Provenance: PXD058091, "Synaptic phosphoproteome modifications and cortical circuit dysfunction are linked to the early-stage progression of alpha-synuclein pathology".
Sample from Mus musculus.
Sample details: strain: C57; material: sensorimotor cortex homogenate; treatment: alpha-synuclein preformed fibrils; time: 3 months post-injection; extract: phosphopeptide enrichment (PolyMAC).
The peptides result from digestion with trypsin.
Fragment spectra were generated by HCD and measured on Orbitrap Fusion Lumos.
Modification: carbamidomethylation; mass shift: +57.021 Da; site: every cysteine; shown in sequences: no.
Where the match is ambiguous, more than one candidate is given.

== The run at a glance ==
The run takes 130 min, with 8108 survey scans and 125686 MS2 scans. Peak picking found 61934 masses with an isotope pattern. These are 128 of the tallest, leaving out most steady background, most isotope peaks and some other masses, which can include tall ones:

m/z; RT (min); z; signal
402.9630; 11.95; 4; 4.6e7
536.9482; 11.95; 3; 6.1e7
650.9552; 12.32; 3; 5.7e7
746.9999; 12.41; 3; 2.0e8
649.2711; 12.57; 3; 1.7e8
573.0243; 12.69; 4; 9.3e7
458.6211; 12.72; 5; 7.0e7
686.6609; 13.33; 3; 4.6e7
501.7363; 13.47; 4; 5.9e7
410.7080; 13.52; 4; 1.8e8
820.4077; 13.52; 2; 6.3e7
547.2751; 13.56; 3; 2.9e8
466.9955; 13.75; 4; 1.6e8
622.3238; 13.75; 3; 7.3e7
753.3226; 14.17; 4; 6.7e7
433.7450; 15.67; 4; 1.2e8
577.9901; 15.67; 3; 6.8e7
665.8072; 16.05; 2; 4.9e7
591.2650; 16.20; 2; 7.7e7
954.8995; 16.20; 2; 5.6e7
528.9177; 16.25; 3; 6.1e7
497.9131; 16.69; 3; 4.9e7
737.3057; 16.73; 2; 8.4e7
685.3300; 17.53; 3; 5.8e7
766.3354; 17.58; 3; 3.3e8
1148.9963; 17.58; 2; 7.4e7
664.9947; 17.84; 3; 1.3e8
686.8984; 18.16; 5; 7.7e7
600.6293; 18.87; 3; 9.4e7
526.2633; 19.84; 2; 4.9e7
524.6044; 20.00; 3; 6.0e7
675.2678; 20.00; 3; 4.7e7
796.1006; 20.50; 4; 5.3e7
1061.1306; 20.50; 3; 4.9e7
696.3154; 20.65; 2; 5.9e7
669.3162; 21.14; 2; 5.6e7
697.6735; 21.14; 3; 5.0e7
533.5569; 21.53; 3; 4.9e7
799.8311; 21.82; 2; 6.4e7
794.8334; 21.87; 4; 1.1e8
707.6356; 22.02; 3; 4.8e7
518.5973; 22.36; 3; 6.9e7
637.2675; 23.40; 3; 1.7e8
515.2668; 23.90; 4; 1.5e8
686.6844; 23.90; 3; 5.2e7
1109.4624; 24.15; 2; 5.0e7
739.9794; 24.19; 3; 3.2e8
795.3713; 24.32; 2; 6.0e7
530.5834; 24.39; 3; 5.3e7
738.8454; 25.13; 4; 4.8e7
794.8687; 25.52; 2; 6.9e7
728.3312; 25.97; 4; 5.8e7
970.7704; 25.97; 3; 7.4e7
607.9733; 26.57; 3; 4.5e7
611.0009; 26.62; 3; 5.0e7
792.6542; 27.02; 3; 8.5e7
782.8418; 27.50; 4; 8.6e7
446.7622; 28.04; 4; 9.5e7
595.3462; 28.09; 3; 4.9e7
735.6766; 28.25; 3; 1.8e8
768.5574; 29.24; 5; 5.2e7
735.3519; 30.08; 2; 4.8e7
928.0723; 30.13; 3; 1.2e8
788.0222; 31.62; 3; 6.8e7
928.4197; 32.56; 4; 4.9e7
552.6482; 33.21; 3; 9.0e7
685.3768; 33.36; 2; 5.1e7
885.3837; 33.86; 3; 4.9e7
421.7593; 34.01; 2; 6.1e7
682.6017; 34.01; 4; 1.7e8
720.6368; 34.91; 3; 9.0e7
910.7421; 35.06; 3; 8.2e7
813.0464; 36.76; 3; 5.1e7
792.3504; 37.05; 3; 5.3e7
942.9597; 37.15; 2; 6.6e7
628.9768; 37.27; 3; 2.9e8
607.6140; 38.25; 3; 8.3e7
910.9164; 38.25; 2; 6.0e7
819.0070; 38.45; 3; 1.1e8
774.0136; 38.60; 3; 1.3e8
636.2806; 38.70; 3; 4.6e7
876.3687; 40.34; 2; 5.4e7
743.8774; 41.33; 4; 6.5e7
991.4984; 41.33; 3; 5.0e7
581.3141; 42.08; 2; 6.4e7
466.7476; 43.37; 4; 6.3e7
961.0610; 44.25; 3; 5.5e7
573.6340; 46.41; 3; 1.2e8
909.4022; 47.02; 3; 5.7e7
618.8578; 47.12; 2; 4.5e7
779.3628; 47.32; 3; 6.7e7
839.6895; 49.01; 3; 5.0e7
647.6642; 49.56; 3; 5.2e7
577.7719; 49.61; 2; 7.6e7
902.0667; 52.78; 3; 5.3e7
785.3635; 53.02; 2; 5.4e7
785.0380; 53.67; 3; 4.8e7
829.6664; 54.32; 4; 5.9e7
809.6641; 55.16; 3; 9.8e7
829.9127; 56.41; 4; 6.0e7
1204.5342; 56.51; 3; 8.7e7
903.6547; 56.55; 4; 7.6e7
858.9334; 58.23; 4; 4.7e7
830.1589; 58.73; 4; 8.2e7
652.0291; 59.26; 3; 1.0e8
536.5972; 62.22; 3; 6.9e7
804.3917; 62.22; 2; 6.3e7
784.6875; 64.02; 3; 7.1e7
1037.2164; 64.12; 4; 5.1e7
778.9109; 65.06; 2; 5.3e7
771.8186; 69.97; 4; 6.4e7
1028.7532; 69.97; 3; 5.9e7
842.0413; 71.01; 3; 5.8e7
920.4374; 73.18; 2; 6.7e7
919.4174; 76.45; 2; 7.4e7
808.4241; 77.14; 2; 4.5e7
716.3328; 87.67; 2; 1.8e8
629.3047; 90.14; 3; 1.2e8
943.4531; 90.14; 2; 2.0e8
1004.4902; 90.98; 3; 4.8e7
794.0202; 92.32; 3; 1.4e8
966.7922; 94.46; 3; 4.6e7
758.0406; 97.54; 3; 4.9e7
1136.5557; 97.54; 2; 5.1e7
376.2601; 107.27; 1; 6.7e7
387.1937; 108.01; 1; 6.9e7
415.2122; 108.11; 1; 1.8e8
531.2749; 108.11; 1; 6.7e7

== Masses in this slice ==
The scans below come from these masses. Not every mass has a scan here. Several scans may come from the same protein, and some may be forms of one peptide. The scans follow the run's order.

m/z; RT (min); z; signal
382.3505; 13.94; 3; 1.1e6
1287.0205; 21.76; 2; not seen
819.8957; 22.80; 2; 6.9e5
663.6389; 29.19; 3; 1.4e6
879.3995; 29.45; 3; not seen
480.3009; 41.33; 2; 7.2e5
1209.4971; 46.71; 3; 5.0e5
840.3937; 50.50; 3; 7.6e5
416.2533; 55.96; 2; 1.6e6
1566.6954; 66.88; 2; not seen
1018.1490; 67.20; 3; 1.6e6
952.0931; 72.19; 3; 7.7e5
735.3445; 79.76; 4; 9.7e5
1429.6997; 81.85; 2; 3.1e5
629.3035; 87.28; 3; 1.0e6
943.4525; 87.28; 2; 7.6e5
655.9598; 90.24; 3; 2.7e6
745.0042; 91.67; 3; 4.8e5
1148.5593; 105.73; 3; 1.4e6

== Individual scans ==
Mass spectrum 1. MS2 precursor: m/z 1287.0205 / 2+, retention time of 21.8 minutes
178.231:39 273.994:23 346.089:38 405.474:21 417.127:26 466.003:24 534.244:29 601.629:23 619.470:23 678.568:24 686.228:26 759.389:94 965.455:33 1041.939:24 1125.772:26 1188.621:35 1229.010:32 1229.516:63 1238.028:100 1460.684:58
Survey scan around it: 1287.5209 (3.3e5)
Suggested sequence: DDDAET[Phospho]GLTDGEEKEEPKEEEK
Certainty: 0.55
Close rivals: DDDAETGLT[Phospho]DGEEKEEPKEEEK (0.35)
From: Synaptotagmin-1 (Syt1, P46096)
Interpreted peaks for the first candidate:
178.231 39 unassigned
273.994 23 unassigned
346.089 38 b3
405.474 21 unassigned
417.127 26 b4
466.003 24 unassigned
534.244 29 y4
601.629 23 unassigned
619.470 23 unassigned
678.568 24 unassigned
686.228 26 b7-H3PO4
759.389 94 y6
965.455 33 y17-H3PO4^2
1041.939 24 unassigned
1125.772 26 unassigned
1188.621 35 unassigned
1229.010 32 unassigned
1229.516 63 y21^2
1238.028 100 precursor-H3PO4^2
1460.684 58 y12

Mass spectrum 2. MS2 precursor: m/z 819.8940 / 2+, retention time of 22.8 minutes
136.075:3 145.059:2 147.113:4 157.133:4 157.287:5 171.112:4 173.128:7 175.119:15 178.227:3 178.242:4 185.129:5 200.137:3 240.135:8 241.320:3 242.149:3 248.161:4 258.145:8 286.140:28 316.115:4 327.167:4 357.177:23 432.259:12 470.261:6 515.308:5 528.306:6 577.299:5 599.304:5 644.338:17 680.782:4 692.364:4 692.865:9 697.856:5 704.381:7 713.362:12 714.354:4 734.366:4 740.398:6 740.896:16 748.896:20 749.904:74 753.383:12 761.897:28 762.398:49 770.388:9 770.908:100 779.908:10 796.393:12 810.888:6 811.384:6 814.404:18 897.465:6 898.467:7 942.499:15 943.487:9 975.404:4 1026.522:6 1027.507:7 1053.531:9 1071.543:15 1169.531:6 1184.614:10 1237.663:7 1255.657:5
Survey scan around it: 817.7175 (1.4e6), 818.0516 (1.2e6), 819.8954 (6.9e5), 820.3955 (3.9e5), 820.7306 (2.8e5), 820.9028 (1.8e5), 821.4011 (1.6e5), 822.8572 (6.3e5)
Suggested sequence: DGLALEKTS[Phospho]PDREK
Certainty: 0.95
Close rivals: none
From: Arginine/serine-rich coiled-coil protein 2 (Rsrc2, S4R2L4)
Interpreted peaks:
136.075 3 unassigned
145.059 2 a2
147.113 4 y1
157.133 4 internal LA-CO
157.287 5 unassigned
171.112 4 internal GL
173.128 7 unassigned
175.119 15 unassigned
178.227 3 unassigned
178.242 4 unassigned
185.129 5 internal LA
200.137 3 unassigned
240.135 8 unassigned
241.320 3 unassigned
242.149 3 internal GLA
248.161 4 unassigned
258.145 8 a3
286.140 28 b3
316.115 4 unassigned
327.167 4 unassigned
357.177 23 b4
432.259 12 y3
470.261 6 b5
515.308 5 unassigned
528.306 6 unassigned
577.299 5 unassigned
599.304 5 b6
644.338 17 y5
680.782 4 unassigned
692.364 4 unassigned
692.865 9 unassigned
697.856 5 b13-H3PO4^2
704.381 7 unassigned
713.362 12 y6-H3PO4
714.354 4 unassigned
734.366 4 unassigned
740.398 6 unassigned
740.896 16 unassigned
748.896 20 unassigned
749.904 74 unassigned
753.383 12 unassigned
761.897 28 unassigned
762.398 49 unassigned
770.388 9 unassigned
770.908 100 precursor-H3PO4^2
779.908 10 unassigned
796.393 12 unassigned
810.888 6 precursor-H2O^2
811.384 6 precursor-NH3^2
814.404 18 y7-H3PO4
897.465 6 b9-H3PO4
898.467 7 unassigned
942.499 15 y8-H3PO4
943.487 9 unassigned
975.404 4 unassigned
1026.522 6 unassigned
1027.507 7 unassigned
1053.531 9 unassigned
1071.543 15 y9-H3PO4
1169.531 6 y9
1184.614 10 unassigned
1237.663 7 unassigned
1255.657 5 y11-H3PO4

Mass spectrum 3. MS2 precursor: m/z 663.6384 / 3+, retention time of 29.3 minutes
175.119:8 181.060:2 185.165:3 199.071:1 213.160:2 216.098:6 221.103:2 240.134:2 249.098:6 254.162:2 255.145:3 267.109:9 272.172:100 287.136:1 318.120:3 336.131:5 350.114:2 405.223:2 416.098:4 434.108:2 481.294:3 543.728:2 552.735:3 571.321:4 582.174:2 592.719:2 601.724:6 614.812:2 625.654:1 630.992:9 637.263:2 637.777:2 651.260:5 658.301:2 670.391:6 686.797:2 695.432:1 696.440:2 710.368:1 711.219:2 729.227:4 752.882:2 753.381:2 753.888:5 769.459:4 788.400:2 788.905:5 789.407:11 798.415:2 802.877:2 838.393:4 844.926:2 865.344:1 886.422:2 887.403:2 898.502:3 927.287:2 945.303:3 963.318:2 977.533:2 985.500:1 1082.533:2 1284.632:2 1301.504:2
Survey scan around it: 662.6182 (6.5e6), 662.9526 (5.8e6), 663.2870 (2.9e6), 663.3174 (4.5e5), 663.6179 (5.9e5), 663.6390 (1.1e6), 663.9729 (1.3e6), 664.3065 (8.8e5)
Suggested sequence: EHS[Phospho]PSESEKEVVIADPR
Certainty: 0.99
Close rivals: none
From: Transcriptional repressor NF-X1 (Nfx1, B1AY10)
Interpreted peaks:
175.119 8 y1
181.060 2 unassigned
185.165 3 internal VI-CO
199.071 1 unassigned
213.160 2 internal VI
216.098 6 unassigned
221.103 2 unassigned
240.134 2 unassigned
249.098 6 b2-H2O
254.162 2 y2-H2O
255.145 3 y2-NH3
267.109 9 b2
272.172 100 y2
287.136 1 unassigned
318.120 3 unassigned
336.131 5 b3-H3PO4
350.114 2 unassigned
405.223 2 unassigned
416.098 4 b3-H2O
434.108 2 b3
481.294 3 unassigned
543.728 2 unassigned
552.735 3 unassigned
571.321 4 y5
582.174 2 unassigned
592.719 2 unassigned
601.724 6 b10-H2O^2
614.812 2 unassigned
625.654 1 unassigned
630.992 9 unassigned
637.263 2 unassigned
637.777 2 unassigned
651.260 5 b11-H2O^2
658.301 2 unassigned
670.391 6 y6
686.797 2 unassigned
695.432 1 unassigned
696.440 2 unassigned
710.368 1 unassigned
711.219 2 unassigned
729.227 4 b6-H2O
752.882 2 unassigned
753.381 2 unassigned
753.888 5 unassigned
769.459 4 y7
788.400 2 unassigned
788.905 5 unassigned
789.407 11 unassigned
798.415 2 unassigned
802.877 2 unassigned
838.393 4 unassigned
844.926 2 unassigned
865.344 1 unassigned
886.422 2 unassigned
887.403 2 unassigned
898.502 3 y8
927.287 2 unassigned
945.303 3 b8-H2O
963.318 2 b8
977.533 2 unassigned
985.500 1 unassigned
1082.533 2 unassigned
1284.632 2 unassigned
1301.504 2 b11-H2O

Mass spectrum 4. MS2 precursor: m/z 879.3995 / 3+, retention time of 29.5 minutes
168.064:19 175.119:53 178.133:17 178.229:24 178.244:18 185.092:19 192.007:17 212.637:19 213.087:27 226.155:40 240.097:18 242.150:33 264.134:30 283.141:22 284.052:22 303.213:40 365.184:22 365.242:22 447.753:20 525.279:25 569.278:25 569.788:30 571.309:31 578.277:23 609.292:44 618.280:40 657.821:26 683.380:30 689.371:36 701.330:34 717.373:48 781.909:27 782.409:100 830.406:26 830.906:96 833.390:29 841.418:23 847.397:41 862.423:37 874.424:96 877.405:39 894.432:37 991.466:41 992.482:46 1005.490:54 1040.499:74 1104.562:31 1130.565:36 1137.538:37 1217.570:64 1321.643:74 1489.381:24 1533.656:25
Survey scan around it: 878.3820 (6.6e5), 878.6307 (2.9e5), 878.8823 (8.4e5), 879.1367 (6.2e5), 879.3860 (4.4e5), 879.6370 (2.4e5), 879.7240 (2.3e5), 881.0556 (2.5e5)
Suggested sequence: RNEAFVCKPDPSPPS[Phospho]PSEEEKR
Certainty: 0.90
Close rivals: none
From: Protein scribble homolog (Scrib, Q80U72)
Interpreted peaks:
168.064 19 unassigned
175.119 53 y1
178.133 17 unassigned
178.229 24 unassigned
178.244 18 unassigned
185.092 19 unassigned
192.007 17 unassigned
212.637 19 unassigned
213.087 27 unassigned
226.155 40 unassigned
240.097 18 unassigned
242.150 33 unassigned
264.134 30 unassigned
283.141 22 unassigned
284.052 22 unassigned
303.213 40 y2
365.184 22 unassigned
365.242 22 unassigned
447.753 20 unassigned
525.279 25 unassigned
569.278 25 y10-H3PO4^2
569.788 30 unassigned
571.309 31 unassigned
578.277 23 unassigned
609.292 44 b10^2
618.280 40 y10^2
657.821 26 b11^2
683.380 30 unassigned
689.371 36 a6
701.330 34 b12^2
717.373 48 b6
781.909 27 unassigned
782.409 100 unassigned
830.406 26 unassigned
830.906 96 unassigned
833.390 29 unassigned
841.418 23 unassigned
847.397 41 unassigned
862.423 37 unassigned
874.424 96 y7
877.405 39 b7
894.432 37 unassigned
991.466 41 unassigned
992.482 46 unassigned
1005.490 54 b8
1040.499 74 y9-H3PO4
1104.562 31 unassigned
1130.565 36 unassigned
1137.538 37 y10-H3PO4
1217.570 64 b10
1321.643 74 y12-H3PO4
1489.381 24 unassigned
1533.656 25 unassigned

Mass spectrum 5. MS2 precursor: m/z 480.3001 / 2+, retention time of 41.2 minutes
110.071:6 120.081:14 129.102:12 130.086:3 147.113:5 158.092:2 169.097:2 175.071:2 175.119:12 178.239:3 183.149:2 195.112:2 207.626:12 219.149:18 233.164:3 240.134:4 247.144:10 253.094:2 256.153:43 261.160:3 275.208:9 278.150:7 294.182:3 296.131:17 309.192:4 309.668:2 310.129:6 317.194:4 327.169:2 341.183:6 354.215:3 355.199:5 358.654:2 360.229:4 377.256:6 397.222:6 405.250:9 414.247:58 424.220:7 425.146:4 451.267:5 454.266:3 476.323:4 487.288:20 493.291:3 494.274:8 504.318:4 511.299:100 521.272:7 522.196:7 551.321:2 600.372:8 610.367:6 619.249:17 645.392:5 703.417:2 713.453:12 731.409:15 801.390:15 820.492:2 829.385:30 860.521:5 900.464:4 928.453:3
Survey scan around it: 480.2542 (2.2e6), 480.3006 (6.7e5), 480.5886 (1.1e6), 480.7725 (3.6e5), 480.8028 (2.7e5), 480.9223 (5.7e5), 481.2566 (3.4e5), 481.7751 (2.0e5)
Suggested sequence: VFLLPDKK
Certainty: 0.99
Close rivals: none
From: Synaptotagmin-1 (Syt1, P46096) (or a close relative)
Interpreted peaks:
110.071 6 unassigned
120.081 14 imm(F)
129.102 12 y1-H2O
130.086 3 y1-NH3
147.113 5 y1
158.092 2 unassigned
169.097 2 unassigned
175.071 2 unassigned
175.119 12 unassigned
178.239 3 unassigned
183.149 2 unassigned
195.112 2 unassigned
207.626 12 unassigned
219.149 18 a2
233.164 3 unassigned
240.134 4 unassigned
247.144 10 b2
253.094 2 unassigned
256.153 43 unassigned
261.160 3 unassigned
275.208 9 y2
278.150 7 unassigned
294.182 3 unassigned
296.131 17 unassigned
309.192 4 unassigned
309.668 2 unassigned
310.129 6 unassigned
317.194 4 unassigned
327.169 2 unassigned
341.183 6 unassigned
354.215 3 unassigned
355.199 5 unassigned
358.654 2 unassigned
360.229 4 b3
377.256 6 unassigned
397.222 6 unassigned
405.250 9 unassigned
414.247 58 unassigned
424.220 7 unassigned
425.146 4 unassigned
451.267 5 unassigned
454.266 3 unassigned
476.323 4 unassigned
487.288 20 y4
493.291 3 unassigned
494.274 8 unassigned
504.318 4 unassigned
511.299 100 unassigned
521.272 7 unassigned
522.196 7 unassigned
551.321 2 unassigned
600.372 8 y5
610.367 6 unassigned
619.249 17 unassigned
645.392 5 unassigned
703.417 2 unassigned
713.453 12 y6
731.409 15 unassigned
801.390 15 unassigned
820.492 2 unassigned
829.385 30 unassigned
860.521 5 y7
900.464 4 unassigned
928.453 3 unassigned

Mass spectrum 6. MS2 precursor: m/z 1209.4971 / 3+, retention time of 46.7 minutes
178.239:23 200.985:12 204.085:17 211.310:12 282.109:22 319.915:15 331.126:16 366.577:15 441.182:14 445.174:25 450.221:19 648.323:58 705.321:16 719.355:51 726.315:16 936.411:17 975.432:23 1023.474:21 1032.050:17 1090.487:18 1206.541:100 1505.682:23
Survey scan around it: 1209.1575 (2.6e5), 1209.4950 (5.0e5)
Suggested sequence: TNDSTEQNVSDGTPMPDS[Phospho]YPTTPSSTDAPTSESK selected as M+2
Certainty: 0.40
Close rivals: TNDSTEQNVSDGT[Phospho]PMPDSYPTTPSSTDAPTSESK selected as M+2 (0.05); TNDSTEQNVSDGTPMPDSYPTT[Phospho]PSSTDAPTSESK selected as M+2 (0.05); another sequence or form (0.50)
From: E3 ubiquitin-protein ligase HUWE1 (Huwe1, Q7TMY8), if the peptide is right
Interpreted peaks for the first candidate:
178.239 23 unassigned
200.985 12 unassigned
204.085 17 unassigned
211.310 12 unassigned
282.109 22 unassigned
319.915 15 unassigned
331.126 16 b3
366.577 15 unassigned
441.182 14 internal PMPD
445.174 25 unassigned
450.221 19 y4
648.323 58 y6
705.321 16 unassigned
719.355 51 y7
726.315 16 unassigned
936.411 17 unassigned
975.432 23 y19-H3PO4^2
1023.474 21 unassigned
1032.050 17 unassigned
1090.487 18 unassigned
1206.541 100 y12
1505.682 23 y15

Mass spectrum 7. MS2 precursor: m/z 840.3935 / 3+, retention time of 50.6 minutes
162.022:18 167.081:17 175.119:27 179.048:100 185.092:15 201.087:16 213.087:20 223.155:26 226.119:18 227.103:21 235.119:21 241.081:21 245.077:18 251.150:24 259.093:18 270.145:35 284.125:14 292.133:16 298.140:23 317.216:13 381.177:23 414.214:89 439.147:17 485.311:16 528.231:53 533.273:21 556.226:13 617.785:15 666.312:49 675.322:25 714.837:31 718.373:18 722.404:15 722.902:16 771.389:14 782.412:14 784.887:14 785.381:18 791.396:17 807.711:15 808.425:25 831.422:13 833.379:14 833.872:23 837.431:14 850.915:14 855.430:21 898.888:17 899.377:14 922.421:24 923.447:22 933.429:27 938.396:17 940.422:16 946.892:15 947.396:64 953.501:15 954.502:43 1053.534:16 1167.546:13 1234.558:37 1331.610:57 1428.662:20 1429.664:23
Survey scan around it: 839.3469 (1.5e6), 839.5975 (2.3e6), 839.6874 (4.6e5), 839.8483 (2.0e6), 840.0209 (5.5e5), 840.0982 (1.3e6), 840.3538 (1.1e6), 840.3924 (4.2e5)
Suggested sequence: S[Phospho]SSSVHLMEPQTTVVHNATDGIK selected as M+1
Certainty: 0.25
Close rivals: another sequence or form (0.75)
From: Calcium/calmodulin-dependent protein kinase II gamma (Camk2g, A0A286YCB8), if the peptide is right
Interpreted peaks:
162.022 18 unassigned
167.081 17 unassigned
175.119 27 unassigned
179.048 100 unassigned
185.092 15 unassigned
201.087 16 unassigned
213.087 20 unassigned
223.155 26 unassigned
226.119 18 unassigned
227.103 21 unassigned
235.119 21 unassigned
241.081 21 unassigned
245.077 18 unassigned
251.150 24 unassigned
259.093 18 unassigned
270.145 35 unassigned
284.125 14 b6-H3PO4^2
292.133 16 unassigned
298.140 23 unassigned
317.216 13 y3
381.177 23 unassigned
414.214 89 unassigned
439.147 17 unassigned
485.311 16 unassigned
528.231 53 unassigned
533.273 21 unassigned
556.226 13 unassigned
617.785 15 unassigned
666.312 49 unassigned
675.322 25 unassigned
714.837 31 unassigned
718.373 18 y7
722.404 15 unassigned
722.902 16 unassigned
771.389 14 unassigned
782.412 14 unassigned
784.887 14 unassigned
785.381 18 unassigned
791.396 17 unassigned
807.711 15 unassigned
808.425 25 unassigned
831.422 13 unassigned
833.379 14 unassigned
833.872 23 unassigned
837.431 14 y8-H2O
850.915 14 unassigned
855.430 21 y8
898.888 17 unassigned
899.377 14 unassigned
922.421 24 unassigned
923.447 22 unassigned
933.429 27 unassigned
938.396 17 unassigned
940.422 16 b9-H3PO4
946.892 15 unassigned
947.396 64 unassigned
953.501 15 unassigned
954.502 43 y9
1053.534 16 unassigned
1167.546 13 unassigned
1234.558 37 unassigned
1331.610 57 unassigned
1428.662 20 unassigned
1429.664 23 unassigned

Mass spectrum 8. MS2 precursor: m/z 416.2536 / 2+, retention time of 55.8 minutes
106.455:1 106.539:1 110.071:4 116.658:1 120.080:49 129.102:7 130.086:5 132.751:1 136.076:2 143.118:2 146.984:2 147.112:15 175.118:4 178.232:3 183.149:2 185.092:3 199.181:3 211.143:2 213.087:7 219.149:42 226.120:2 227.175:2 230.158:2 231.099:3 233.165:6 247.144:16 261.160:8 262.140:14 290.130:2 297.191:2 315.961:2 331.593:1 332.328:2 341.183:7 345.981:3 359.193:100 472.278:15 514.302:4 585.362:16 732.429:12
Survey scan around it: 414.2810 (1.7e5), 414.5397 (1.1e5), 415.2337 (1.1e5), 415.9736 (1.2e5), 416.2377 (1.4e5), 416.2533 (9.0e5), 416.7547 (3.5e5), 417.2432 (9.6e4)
Against scan 5, the neutral mass is about 128.09 Da lighter. Shared peaks include that scan's b2 and y1. Moved by the same mass: that scan's y4 to 359.193 (y3 here), y5 to 472.278 (y4 here), y6 to 585.362 (y5 here), y7 to 732.429 (y6 here).
Suggested sequence: VFLLPDK
Certainty: 0.99
Close rivals: none
From: Synaptotagmin-1 (Syt1, P46096) (or a close relative)
Interpreted peaks:
106.455 1 unassigned
106.539 1 unassigned
110.071 4 unassigned
116.658 1 unassigned
120.080 49 imm(F)
129.102 7 y1-H2O
130.086 5 y1-NH3
132.751 1 unassigned
136.076 2 unassigned
143.118 2 unassigned
146.984 2 unassigned
147.112 15 y1
175.118 4 unassigned
178.232 3 unassigned
183.149 2 internal LP-CO
185.092 3 internal PD-CO
199.181 3 internal LL-CO
211.143 2 internal LP
213.087 7 internal PD
219.149 42 a2
226.120 2 unassigned
227.175 2 internal LL
230.158 2 unassigned
231.099 3 unassigned
233.165 6 internal FL-CO
247.144 16 b2
261.160 8 internal FL
262.140 14 y2
290.130 2 unassigned
297.191 2 unassigned
315.961 2 unassigned
331.593 1 unassigned
332.328 2 unassigned
341.183 7 y3-H2O
345.981 3 unassigned
359.193 100 y3
472.278 15 y4
514.302 4 unassigned
585.362 16 y5
732.429 12 y6

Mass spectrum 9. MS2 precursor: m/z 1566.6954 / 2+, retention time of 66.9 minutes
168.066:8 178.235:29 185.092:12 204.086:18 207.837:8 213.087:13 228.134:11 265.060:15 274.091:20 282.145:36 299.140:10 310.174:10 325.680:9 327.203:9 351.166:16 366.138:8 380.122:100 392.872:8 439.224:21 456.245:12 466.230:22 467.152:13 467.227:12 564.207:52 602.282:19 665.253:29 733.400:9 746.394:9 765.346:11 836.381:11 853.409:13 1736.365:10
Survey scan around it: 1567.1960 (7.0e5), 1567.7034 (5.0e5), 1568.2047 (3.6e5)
Suggested sequence: QVVEYYASQGIS[Phospho]PGAPRPSTPAMTPSPS[Phospho]P
Certainty: 0.35
Close rivals: QVVEYYASQGISPGAPRPST[Phospho]PAMTPSPS[Phospho]P (0.25); QVVEYYAS[Phospho]QGISPGAPRPSTPAMTPSPS[Phospho]P (0.15); QVVEYYASQGISPGAPRPS[Phospho]TPAMTPSPS[Phospho]P (0.10)
From: Copine-6 (Cpne6, Q9Z140)
Interpreted peaks for the first candidate:
168.066 8 unassigned
178.235 29 unassigned
185.092 12 y2-H3PO4
204.086 18 unassigned
207.837 8 unassigned
213.087 13 unassigned
228.134 11 b2
265.060 15 y2-H2O
274.091 20 unassigned
282.145 36 y3-H3PO4
299.140 10 unassigned
310.174 10 b3-NH3
325.680 9 unassigned
327.203 9 b3
351.166 16 unassigned
366.138 8 unassigned
380.122 100 y3
392.872 8 unassigned
439.224 21 unassigned
456.245 12 b4
466.230 22 y5-H3PO4
467.152 13 y4
467.227 12 unassigned
564.207 52 y5
602.282 19 b5-NH3
665.253 29 y6
733.400 9 unassigned
746.394 9 unassigned
765.346 11 b6-NH3
836.381 11 b7-NH3
853.409 13 b7
1736.365 10 unassigned

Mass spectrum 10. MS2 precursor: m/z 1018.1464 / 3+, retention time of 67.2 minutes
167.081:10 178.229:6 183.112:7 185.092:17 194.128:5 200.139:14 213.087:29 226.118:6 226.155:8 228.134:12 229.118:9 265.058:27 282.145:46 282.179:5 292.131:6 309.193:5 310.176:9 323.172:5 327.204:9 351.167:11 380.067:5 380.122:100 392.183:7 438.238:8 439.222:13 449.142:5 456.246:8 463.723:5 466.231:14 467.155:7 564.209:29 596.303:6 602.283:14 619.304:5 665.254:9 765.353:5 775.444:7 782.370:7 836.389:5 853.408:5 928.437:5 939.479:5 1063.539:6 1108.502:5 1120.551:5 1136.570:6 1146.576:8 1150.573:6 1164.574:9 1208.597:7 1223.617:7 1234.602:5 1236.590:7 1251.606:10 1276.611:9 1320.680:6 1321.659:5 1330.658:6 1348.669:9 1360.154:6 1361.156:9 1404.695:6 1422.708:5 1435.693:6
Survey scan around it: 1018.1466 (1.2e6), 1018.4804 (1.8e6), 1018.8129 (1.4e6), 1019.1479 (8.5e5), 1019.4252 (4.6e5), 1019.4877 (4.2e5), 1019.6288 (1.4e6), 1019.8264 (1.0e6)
Suggested sequence: QVVEYYASQGISPGAPRPSTPAMTPSPS[Phospho]P
Certainty: 0.90
Close rivals: none
From: Copine-6 (Cpne6, Q9Z140)
Interpreted peaks:
167.081 10 unassigned
178.229 6 unassigned
183.112 7 unassigned
185.092 17 y2-H3PO4
194.128 5 unassigned
200.139 14 a2
213.087 29 unassigned
226.118 6 internal PGA
226.155 8 unassigned
228.134 12 b2
229.118 9 internal VE
265.058 27 y2-H2O
282.145 46 y3-H3PO4
282.179 5 unassigned
292.131 6 unassigned
309.193 5 b3-H2O
310.176 9 b3-NH3
323.172 5 internal PGAP
327.204 9 b3
351.167 11 unassigned
380.067 5 unassigned
380.122 100 y3
392.183 7 internal VEY
438.238 8 b4-H2O
439.222 13 b4-NH3
449.142 5 y4-H2O
456.246 8 b4
463.723 5 unassigned
466.231 14 y5-H3PO4
467.155 7 y4
564.209 29 y5
596.303 6 unassigned
602.283 14 b5-NH3
619.304 5 b5
665.254 9 y6
765.353 5 b6-NH3
775.444 7 unassigned
782.370 7 b6
836.389 5 b7-NH3
853.408 5 b7
928.437 5 unassigned
939.479 5 unassigned
1063.539 6 unassigned
1108.502 5 b10-NH3
1120.551 5 b22-NH3^2
1136.570 6 unassigned
1146.576 8 unassigned
1150.573 6 unassigned
1164.574 9 unassigned
1208.597 7 unassigned
1223.617 7 unassigned
1234.602 5 unassigned
1236.590 7 b24-NH3^2
1251.606 10 unassigned
1276.611 9 unassigned
1320.680 6 unassigned
1321.659 5 unassigned
1330.658 6 unassigned
1348.669 9 unassigned
1360.154 6 unassigned
1361.156 9 unassigned
1404.695 6 b13-H2O
1422.708 5 b13
1435.693 6 unassigned

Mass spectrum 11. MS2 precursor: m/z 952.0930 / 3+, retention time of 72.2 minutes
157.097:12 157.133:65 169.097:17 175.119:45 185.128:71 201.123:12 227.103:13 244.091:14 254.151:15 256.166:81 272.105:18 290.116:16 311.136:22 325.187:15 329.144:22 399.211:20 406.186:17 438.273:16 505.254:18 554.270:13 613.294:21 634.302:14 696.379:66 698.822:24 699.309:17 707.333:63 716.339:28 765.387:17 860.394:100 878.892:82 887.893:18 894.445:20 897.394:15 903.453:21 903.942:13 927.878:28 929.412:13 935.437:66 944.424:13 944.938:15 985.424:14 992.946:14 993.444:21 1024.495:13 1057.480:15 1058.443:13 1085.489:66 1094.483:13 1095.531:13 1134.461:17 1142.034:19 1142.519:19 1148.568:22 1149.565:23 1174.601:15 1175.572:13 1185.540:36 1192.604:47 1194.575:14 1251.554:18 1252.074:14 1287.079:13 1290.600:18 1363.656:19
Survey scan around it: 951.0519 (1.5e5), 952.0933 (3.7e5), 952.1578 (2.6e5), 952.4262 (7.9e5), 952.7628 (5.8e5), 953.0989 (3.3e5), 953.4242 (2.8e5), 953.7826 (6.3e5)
Suggested sequence: AIAMSLGQDIPMDQRAES[Phospho]PEEVACR
Certainty: 0.99
Close rivals: none
From: E3 ubiquitin-protein ligase HUWE1 (Huwe1, Q7TMY8)
Interpreted peaks:
157.097 12 unassigned
157.133 65 a2
169.097 17 unassigned
175.119 45 y1
185.128 71 b2
201.123 12 internal SL
227.103 13 internal PE
244.091 14 internal QD
254.151 15 unassigned
256.166 81 b3
272.105 18 internal AMS-H2O
290.116 16 internal AMS
311.136 22 unassigned
325.187 15 unassigned
329.144 22 unassigned
399.211 20 unassigned
406.186 17 y3
438.273 16 unassigned
505.254 18 y4
554.270 13 unassigned
613.294 21 unassigned
634.302 14 y5
696.379 66 unassigned
698.822 24 unassigned
699.309 17 unassigned
707.333 63 y12-H3PO4^2
716.339 28 unassigned
765.387 17 unassigned
860.394 100 y7
878.892 82 y15-H3PO4^2
887.893 18 unassigned
894.445 20 unassigned
897.394 15 unassigned
903.453 21 unassigned
903.942 13 unassigned
927.878 28 y15^2
929.412 13 y8-H3PO4
935.437 66 y16-H3PO4^2
944.424 13 unassigned
944.938 15 unassigned
985.424 14 unassigned
992.946 14 y17-H3PO4^2
993.444 21 y17-H3PO4^2 iso1
1024.495 13 unassigned
1057.480 15 unassigned
1058.443 13 unassigned
1085.489 66 y19-H3PO4^2
1094.483 13 unassigned
1095.531 13 unassigned
1134.461 17 unassigned
1142.034 19 y20-H3PO4^2
1142.519 19 unassigned
1148.568 22 unassigned
1149.565 23 unassigned
1174.601 15 unassigned
1175.572 13 unassigned
1185.540 36 y21-H3PO4^2
1192.604 47 unassigned
1194.575 14 unassigned
1251.554 18 b23-H2O^2
1252.074 14 unassigned
1287.079 13 unassigned
1290.600 18 unassigned
1363.656 19 unassigned

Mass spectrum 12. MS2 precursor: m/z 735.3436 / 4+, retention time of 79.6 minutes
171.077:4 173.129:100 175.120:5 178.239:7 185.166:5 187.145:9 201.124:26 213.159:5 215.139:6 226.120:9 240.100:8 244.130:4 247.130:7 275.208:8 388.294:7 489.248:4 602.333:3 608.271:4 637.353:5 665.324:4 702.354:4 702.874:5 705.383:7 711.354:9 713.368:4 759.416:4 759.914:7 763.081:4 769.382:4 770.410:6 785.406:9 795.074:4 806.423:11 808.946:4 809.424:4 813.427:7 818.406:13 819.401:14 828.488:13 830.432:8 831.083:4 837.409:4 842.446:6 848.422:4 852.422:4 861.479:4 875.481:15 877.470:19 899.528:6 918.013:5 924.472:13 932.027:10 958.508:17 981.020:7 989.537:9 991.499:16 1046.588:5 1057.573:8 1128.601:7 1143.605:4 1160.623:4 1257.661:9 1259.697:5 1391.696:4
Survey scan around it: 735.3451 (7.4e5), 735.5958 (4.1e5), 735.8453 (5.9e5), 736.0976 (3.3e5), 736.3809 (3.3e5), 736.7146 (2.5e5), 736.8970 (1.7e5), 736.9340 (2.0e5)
Suggested sequence: SLS[Phospho]TSGES[Phospho]LYHVLGLDKNATSDDIKK
Certainty: 0.15
Close rivals: SLSTS[Phospho]GES[Phospho]LYHVLGLDKNATSDDIKK (0.15); SLS[Phospho]TS[Phospho]GESLYHVLGLDKNATSDDIKK (0.10); SLST[Phospho]SGES[Phospho]LYHVLGLDKNATSDDIKK (0.10); another sequence or form (0.50)
From: DnaJ homolog subfamily C member 5 (Dnajc5, P60904), if the peptide is right
Interpreted peaks for the first candidate:
171.077 4 unassigned
173.129 100 a2
175.120 5 unassigned
178.239 7 unassigned
185.166 5 unassigned
187.145 9 unassigned
201.124 26 b2
213.159 5 unassigned
215.139 6 unassigned
226.120 9 unassigned
240.100 8 unassigned
244.130 4 unassigned
247.130 7 unassigned
275.208 8 y2
388.294 7 y3
489.248 4 unassigned
602.333 3 unassigned
608.271 4 unassigned
637.353 5 unassigned
665.324 4 unassigned
702.354 4 unassigned
702.874 5 y13^2
705.383 7 y6
711.354 9 unassigned
713.368 4 unassigned
759.416 4 y14^2
759.914 7 y14^2 iso1
763.081 4 unassigned
769.382 4 unassigned
770.410 6 unassigned
785.406 9 unassigned
795.074 4 unassigned
806.423 11 y7
808.946 4 y15^2
809.424 4 unassigned
813.427 7 unassigned
818.406 13 unassigned
819.401 14 unassigned
828.488 13 unassigned
830.432 8 unassigned
831.083 4 unassigned
837.409 4 unassigned
842.446 6 unassigned
848.422 4 unassigned
852.422 4 unassigned
861.479 4 unassigned
875.481 15 unassigned
877.470 19 y8
899.528 6 unassigned
918.013 5 unassigned
924.472 13 unassigned
932.027 10 unassigned
958.508 17 unassigned
981.020 7 unassigned
989.537 9 unassigned
991.499 16 y9
1046.588 5 unassigned
1057.573 8 unassigned
1128.601 7 unassigned
1143.605 4 unassigned
1160.623 4 unassigned
1257.661 9 unassigned
1259.697 5 unassigned
1391.696 4 unassigned

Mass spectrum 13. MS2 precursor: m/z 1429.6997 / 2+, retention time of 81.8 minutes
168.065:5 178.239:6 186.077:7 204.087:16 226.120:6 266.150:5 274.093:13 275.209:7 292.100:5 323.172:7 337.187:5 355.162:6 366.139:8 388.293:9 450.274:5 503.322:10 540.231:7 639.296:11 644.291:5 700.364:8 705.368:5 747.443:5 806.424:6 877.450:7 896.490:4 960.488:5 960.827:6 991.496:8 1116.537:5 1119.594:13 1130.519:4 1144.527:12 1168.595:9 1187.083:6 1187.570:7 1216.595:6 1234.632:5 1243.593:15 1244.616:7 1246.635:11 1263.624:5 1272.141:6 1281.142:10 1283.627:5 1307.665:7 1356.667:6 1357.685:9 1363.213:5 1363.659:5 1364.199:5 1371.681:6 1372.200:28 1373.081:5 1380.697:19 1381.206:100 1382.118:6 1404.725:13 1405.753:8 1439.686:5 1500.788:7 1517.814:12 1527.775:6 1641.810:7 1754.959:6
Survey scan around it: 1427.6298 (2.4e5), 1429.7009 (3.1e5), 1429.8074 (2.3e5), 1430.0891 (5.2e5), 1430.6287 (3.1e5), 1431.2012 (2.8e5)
Suggested sequence: S[Phospho]LSTSGESLYHVLGLDKNATSDDIKK
Certainty: 0.65
Close rivals: SLS[Phospho]TSGESLYHVLGLDKNATSDDIKK (0.10); SLSTS[Phospho]GESLYHVLGLDKNATSDDIKK (0.10); SLST[Phospho]SGESLYHVLGLDKNATSDDIKK (0.05)
From: DnaJ homolog subfamily C member 5 (Dnajc5, P60904)
Interpreted peaks for the first candidate:
168.065 5 unassigned
178.239 6 unassigned
186.077 7 unassigned
204.087 16 unassigned
226.120 6 unassigned
266.150 5 unassigned
274.093 13 unassigned
275.209 7 y2
292.100 5 unassigned
323.172 7 unassigned
337.187 5 unassigned
355.162 6 unassigned
366.139 8 unassigned
388.293 9 y3
450.274 5 unassigned
503.322 10 y4
540.231 7 unassigned
639.296 11 unassigned
644.291 5 b7-H3PO4
700.364 8 unassigned
705.368 5 y6
747.443 5 unassigned
806.424 6 y7
877.450 7 y8
896.490 4 unassigned
960.488 5 unassigned
960.827 6 unassigned
991.496 8 y9
1116.537 5 unassigned
1119.594 13 y10
1130.519 4 unassigned
1144.527 12 b11-H3PO4
1168.595 9 unassigned
1187.083 6 b23-H3PO4^2
1187.570 7 unassigned
1216.595 6 y11-H2O
1234.632 5 y11
1243.593 15 b12-H3PO4
1244.616 7 unassigned
1246.635 11 unassigned
1263.624 5 unassigned
1272.141 6 unassigned
1281.142 10 y24-NH3^2
1283.627 5 unassigned
1307.665 7 b25-H3PO4^2
1356.667 6 b25^2
1357.685 9 unassigned
1363.213 5 unassigned
1363.659 5 unassigned
1364.199 5 unassigned
1371.681 6 unassigned
1372.200 28 unassigned
1373.081 5 unassigned
1380.697 19 precursor-H3PO4^2
1381.206 100 unassigned
1382.118 6 unassigned
1404.725 13 y13
1405.753 8 unassigned
1439.686 5 unassigned
1500.788 7 y14-NH3
1517.814 12 y14
1527.775 6 unassigned
1641.810 7 b16-H3PO4
1754.959 6 unassigned

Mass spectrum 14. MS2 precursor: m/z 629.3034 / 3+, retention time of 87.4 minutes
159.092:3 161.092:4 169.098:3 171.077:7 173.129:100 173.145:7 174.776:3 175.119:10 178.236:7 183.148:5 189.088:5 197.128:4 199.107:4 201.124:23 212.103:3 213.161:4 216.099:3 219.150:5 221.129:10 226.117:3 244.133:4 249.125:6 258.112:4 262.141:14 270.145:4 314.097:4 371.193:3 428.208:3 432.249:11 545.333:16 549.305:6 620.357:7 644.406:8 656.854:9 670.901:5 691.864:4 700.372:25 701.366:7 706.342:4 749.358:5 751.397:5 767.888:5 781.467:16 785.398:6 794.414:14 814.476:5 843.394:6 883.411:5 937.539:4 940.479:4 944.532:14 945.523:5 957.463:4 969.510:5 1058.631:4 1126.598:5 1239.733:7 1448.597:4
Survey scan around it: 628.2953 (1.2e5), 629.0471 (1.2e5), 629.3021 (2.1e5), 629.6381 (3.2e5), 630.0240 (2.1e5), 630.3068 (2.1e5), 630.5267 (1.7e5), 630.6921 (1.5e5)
Suggested sequence: SLSTSGES[Phospho]LYHVLGLDK
Certainty: 0.85
Close rivals: SLSTS[Phospho]GESLYHVLGLDK (0.10)
From: DnaJ homolog subfamily C member 5 (Dnajc5, P60904)
Interpreted peaks for the first candidate:
159.092 3 unassigned
161.092 4 internal ST-CO
169.098 3 unassigned
171.077 7 internal ST-H2O
173.129 100 a2
173.145 7 unassigned
174.776 3 unassigned
175.119 10 unassigned
178.236 7 unassigned
183.148 5 unassigned
189.088 5 internal ST
197.128 4 unassigned
199.107 4 unassigned
201.124 23 b2
212.103 3 unassigned
213.161 4 internal VL
216.099 3 unassigned
219.150 5 unassigned
221.129 10 unassigned
226.117 3 unassigned
244.133 4 y2-H2O
249.125 6 unassigned
258.112 4 unassigned
262.141 14 y2
270.145 4 b3-H2O
314.097 4 unassigned
371.193 3 b4-H2O
428.208 3 unassigned
432.249 11 y4
545.333 16 y5
549.305 6 unassigned
620.357 7 unassigned
644.406 8 y6
656.854 9 y12-H3PO4^2
670.901 5 unassigned
691.864 4 unassigned
700.372 25 y13-H3PO4^2
701.366 7 unassigned
706.342 4 unassigned
749.358 5 y13^2
751.397 5 unassigned
767.888 5 unassigned
781.467 16 y7
785.398 6 unassigned
794.414 14 y15-H3PO4^2
814.476 5 unassigned
843.394 6 y15^2
883.411 5 unassigned
937.539 4 unassigned
940.479 4 unassigned
944.532 14 y8
945.523 5 unassigned
957.463 4 unassigned
969.510 5 unassigned
1058.631 4 unassigned
1126.598 5 unassigned
1239.733 7 unassigned
1448.597 4 unassigned

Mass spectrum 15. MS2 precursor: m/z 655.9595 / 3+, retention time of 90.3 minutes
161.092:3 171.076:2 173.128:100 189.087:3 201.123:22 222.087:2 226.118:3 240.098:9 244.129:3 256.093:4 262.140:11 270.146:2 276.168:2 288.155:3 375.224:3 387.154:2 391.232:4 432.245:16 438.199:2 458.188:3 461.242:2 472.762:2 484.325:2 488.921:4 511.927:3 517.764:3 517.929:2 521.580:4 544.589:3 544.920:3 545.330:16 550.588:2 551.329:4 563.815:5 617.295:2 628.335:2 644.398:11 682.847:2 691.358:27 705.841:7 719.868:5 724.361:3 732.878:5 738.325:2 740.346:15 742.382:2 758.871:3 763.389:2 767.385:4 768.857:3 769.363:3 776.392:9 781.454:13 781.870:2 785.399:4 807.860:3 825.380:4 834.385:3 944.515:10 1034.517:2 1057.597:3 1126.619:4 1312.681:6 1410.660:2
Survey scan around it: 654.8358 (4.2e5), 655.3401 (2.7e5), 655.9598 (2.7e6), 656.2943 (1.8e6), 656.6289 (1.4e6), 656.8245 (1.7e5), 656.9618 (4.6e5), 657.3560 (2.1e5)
Against scan 14, the neutral mass is about 79.97 Da heavier. Recurring here: that scan's b2, y2, y4, y5, y6, y7 and y8.
Suggested sequence: SLSTS[Phospho]GES[Phospho]LYHVLGLDK
Certainty: 0.90
Close rivals: none
From: DnaJ homolog subfamily C member 5 (Dnajc5, P60904)
Interpreted peaks:
161.092 3 internal ST-CO
171.076 2 internal ST-H2O
173.128 100 a2
189.087 3 internal ST
201.123 22 b2
222.087 2 unassigned
226.118 3 unassigned
240.098 9 unassigned
244.129 3 y2-H2O
256.093 4 unassigned
262.140 11 y2
270.146 2 b3-H2O
276.168 2 unassigned
288.155 3 b3
375.224 3 y3
387.154 2 unassigned
391.232 4 y7^2
432.245 16 y4
438.199 2 unassigned
458.188 3 unassigned
461.242 2 unassigned
472.762 2 y8^2
484.325 2 unassigned
488.921 4 unassigned
511.927 3 unassigned
517.764 3 unassigned
517.929 2 unassigned
521.580 4 unassigned
544.589 3 unassigned
544.920 3 unassigned
545.330 16 y5
550.588 2 unassigned
551.329 4 unassigned
563.815 5 y10-H3PO4^2
617.295 2 unassigned
628.335 2 y11-H3PO4^2
644.398 11 y6
682.847 2 unassigned
691.358 27 unassigned
705.841 7 y12^2
719.868 5 unassigned
724.361 3 unassigned
732.878 5 unassigned
738.325 2 unassigned
740.346 15 y13-H3PO4^2
742.382 2 unassigned
758.871 3 unassigned
763.389 2 unassigned
767.385 4 unassigned
768.857 3 unassigned
769.363 3 unassigned
776.392 9 unassigned
781.454 13 y7
781.870 2 unassigned
785.399 4 unassigned
807.860 3 unassigned
825.380 4 unassigned
834.385 3 y15-H3PO4^2
944.515 10 y8
1034.517 2 unassigned
1057.597 3 y9
1126.619 4 y10-H3PO4
1312.681 6 y12-H3PO4
1410.660 2 y12

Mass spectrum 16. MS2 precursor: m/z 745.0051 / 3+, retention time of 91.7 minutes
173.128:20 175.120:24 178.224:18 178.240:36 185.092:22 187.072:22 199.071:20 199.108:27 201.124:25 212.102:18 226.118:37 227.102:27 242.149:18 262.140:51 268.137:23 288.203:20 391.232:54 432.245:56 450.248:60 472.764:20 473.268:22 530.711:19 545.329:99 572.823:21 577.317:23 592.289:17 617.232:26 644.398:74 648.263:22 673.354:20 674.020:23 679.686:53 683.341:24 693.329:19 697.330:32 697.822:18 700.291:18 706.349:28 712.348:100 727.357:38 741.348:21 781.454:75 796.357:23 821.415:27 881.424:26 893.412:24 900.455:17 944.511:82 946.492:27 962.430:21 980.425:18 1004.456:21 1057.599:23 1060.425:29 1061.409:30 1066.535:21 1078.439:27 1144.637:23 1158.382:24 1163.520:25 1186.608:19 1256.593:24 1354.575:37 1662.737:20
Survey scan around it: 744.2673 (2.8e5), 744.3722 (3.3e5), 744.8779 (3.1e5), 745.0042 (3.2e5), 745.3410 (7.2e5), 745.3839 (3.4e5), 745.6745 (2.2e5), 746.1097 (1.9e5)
Suggested sequence: [Gln->pyro-Glu]-QRS[Phospho]LS[Phospho]TSGESLYHVLGLDK
Certainty: 0.25
Close rivals: [Gln->pyro-Glu]-QRS[Phospho]LSTS[Phospho]GESLYHVLGLDK (0.20); [Gln->pyro-Glu]-QRS[Phospho]LST[Phospho]SGESLYHVLGLDK (0.20); [Gln->pyro-Glu]-QRSLS[Phospho]TS[Phospho]GESLYHVLGLDK (0.15); another sequence or form (0.20)
From: DnaJ homolog subfamily C member 5 (Dnajc5, P60904), if the peptide is right
Interpreted peaks for the first candidate:
173.128 20 internal SL-CO
175.120 24 unassigned
178.224 18 unassigned
178.240 36 unassigned
185.092 22 unassigned
187.072 22 internal GE
199.071 20 unassigned
199.108 27 unassigned
201.124 25 internal SL
212.102 18 unassigned
226.118 37 unassigned
227.102 27 unassigned
242.149 18 unassigned
262.140 51 y2
268.137 23 b2
288.203 20 unassigned
391.232 54 y7^2
432.245 56 y4
450.248 60 b4-H3PO4
472.764 20 y8^2
473.268 22 y8^2 iso1
530.711 19 unassigned
545.329 99 y5
572.823 21 y10^2
577.317 23 unassigned
592.289 17 unassigned
617.232 26 unassigned
644.398 74 y6
648.263 22 unassigned
673.354 20 unassigned
674.020 23 unassigned
679.686 53 unassigned
683.341 24 unassigned
693.329 19 unassigned
697.330 32 unassigned
697.822 18 unassigned
700.291 18 unassigned
706.349 28 unassigned
712.348 100 precursor-H3PO4^3
727.357 38 unassigned
741.348 21 unassigned
781.454 75 y7
796.357 23 unassigned
821.415 27 unassigned
881.424 26 unassigned
893.412 24 unassigned
900.455 17 unassigned
944.511 82 y8
946.492 27 unassigned
962.430 21 unassigned
980.425 18 unassigned
1004.456 21 unassigned
1057.599 23 y9
1060.425 29 unassigned
1061.409 30 unassigned
1066.535 21 unassigned
1078.439 27 unassigned
1144.637 23 y10
1158.382 24 b10-H2O
1163.520 25 unassigned
1186.608 19 unassigned
1256.593 24 unassigned
1354.575 37 b12-H3PO4
1662.737 20 unassigned

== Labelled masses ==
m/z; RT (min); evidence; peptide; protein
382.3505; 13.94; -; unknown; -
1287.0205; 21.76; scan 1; DDDAET[Phospho]GLTDGEEKEEPKEEEK (site uncertain); Syt1
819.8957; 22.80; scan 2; DGLALEKTS[Phospho]PDREK; Rsrc2
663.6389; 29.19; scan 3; EHS[Phospho]PSESEKEVVIADPR; Nfx1
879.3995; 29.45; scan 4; RNEAFVCKPDPSPPS[Phospho]PSEEEKR; Scrib
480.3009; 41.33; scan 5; VFLLPDKK; Syt1 (or a close relative)
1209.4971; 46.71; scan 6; TNDSTEQNVSDGTPMPDS[Phospho]YPTTPSSTDAPTSESK selected as M+2 (only a guess); Huwe1, if the peptide is right
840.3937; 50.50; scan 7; S[Phospho]SSSVHLMEPQTTVVHNATDGIK selected as M+1 (only a guess); Camk2g, if the peptide is right
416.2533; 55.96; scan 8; VFLLPDK; Syt1 (or a close relative)
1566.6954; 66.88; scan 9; QVVEYYASQGIS[Phospho]PGAPRPSTPAMTPSPS[Phospho]P (site uncertain); Cpne6
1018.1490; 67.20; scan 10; QVVEYYASQGISPGAPRPSTPAMTPSPS[Phospho]P; Cpne6
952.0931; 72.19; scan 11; AIAMSLGQDIPMDQRAES[Phospho]PEEVACR; Huwe1
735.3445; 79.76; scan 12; SLS[Phospho]TSGES[Phospho]LYHVLGLDKNATSDDIKK (only a guess); Dnajc5, if the peptide is right
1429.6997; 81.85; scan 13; S[Phospho]LSTSGESLYHVLGLDKNATSDDIKK (site uncertain); Dnajc5
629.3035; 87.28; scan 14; SLSTSGES[Phospho]LYHVLGLDK (site uncertain); Dnajc5
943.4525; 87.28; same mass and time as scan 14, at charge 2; SLSTSGES[Phospho]LYHVLGLDK (site uncertain); Dnajc5
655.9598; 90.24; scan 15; SLSTS[Phospho]GES[Phospho]LYHVLGLDK; Dnajc5
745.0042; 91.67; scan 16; [Gln->pyro-Glu]-QRS[Phospho]LS[Phospho]TSGESLYHVLGLDK (only a guess); Dnajc5, if the peptide is right
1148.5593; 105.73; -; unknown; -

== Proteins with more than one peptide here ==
- Scans 1, 5 and 8: 3 peptides of Synaptotagmin-1 (Syt1, P46096). These scans cover residues 120-141 and 183-190 of its 421 residues. 2 of the peptides could also come from a close relative.
- Scans 13, 14 and 15: 2 peptides of DnaJ homolog subfamily C member 5 (Dnajc5, P60904). These scans cover residues 8-33 of its 198 residues. Scans 12 and 16 may belong here too.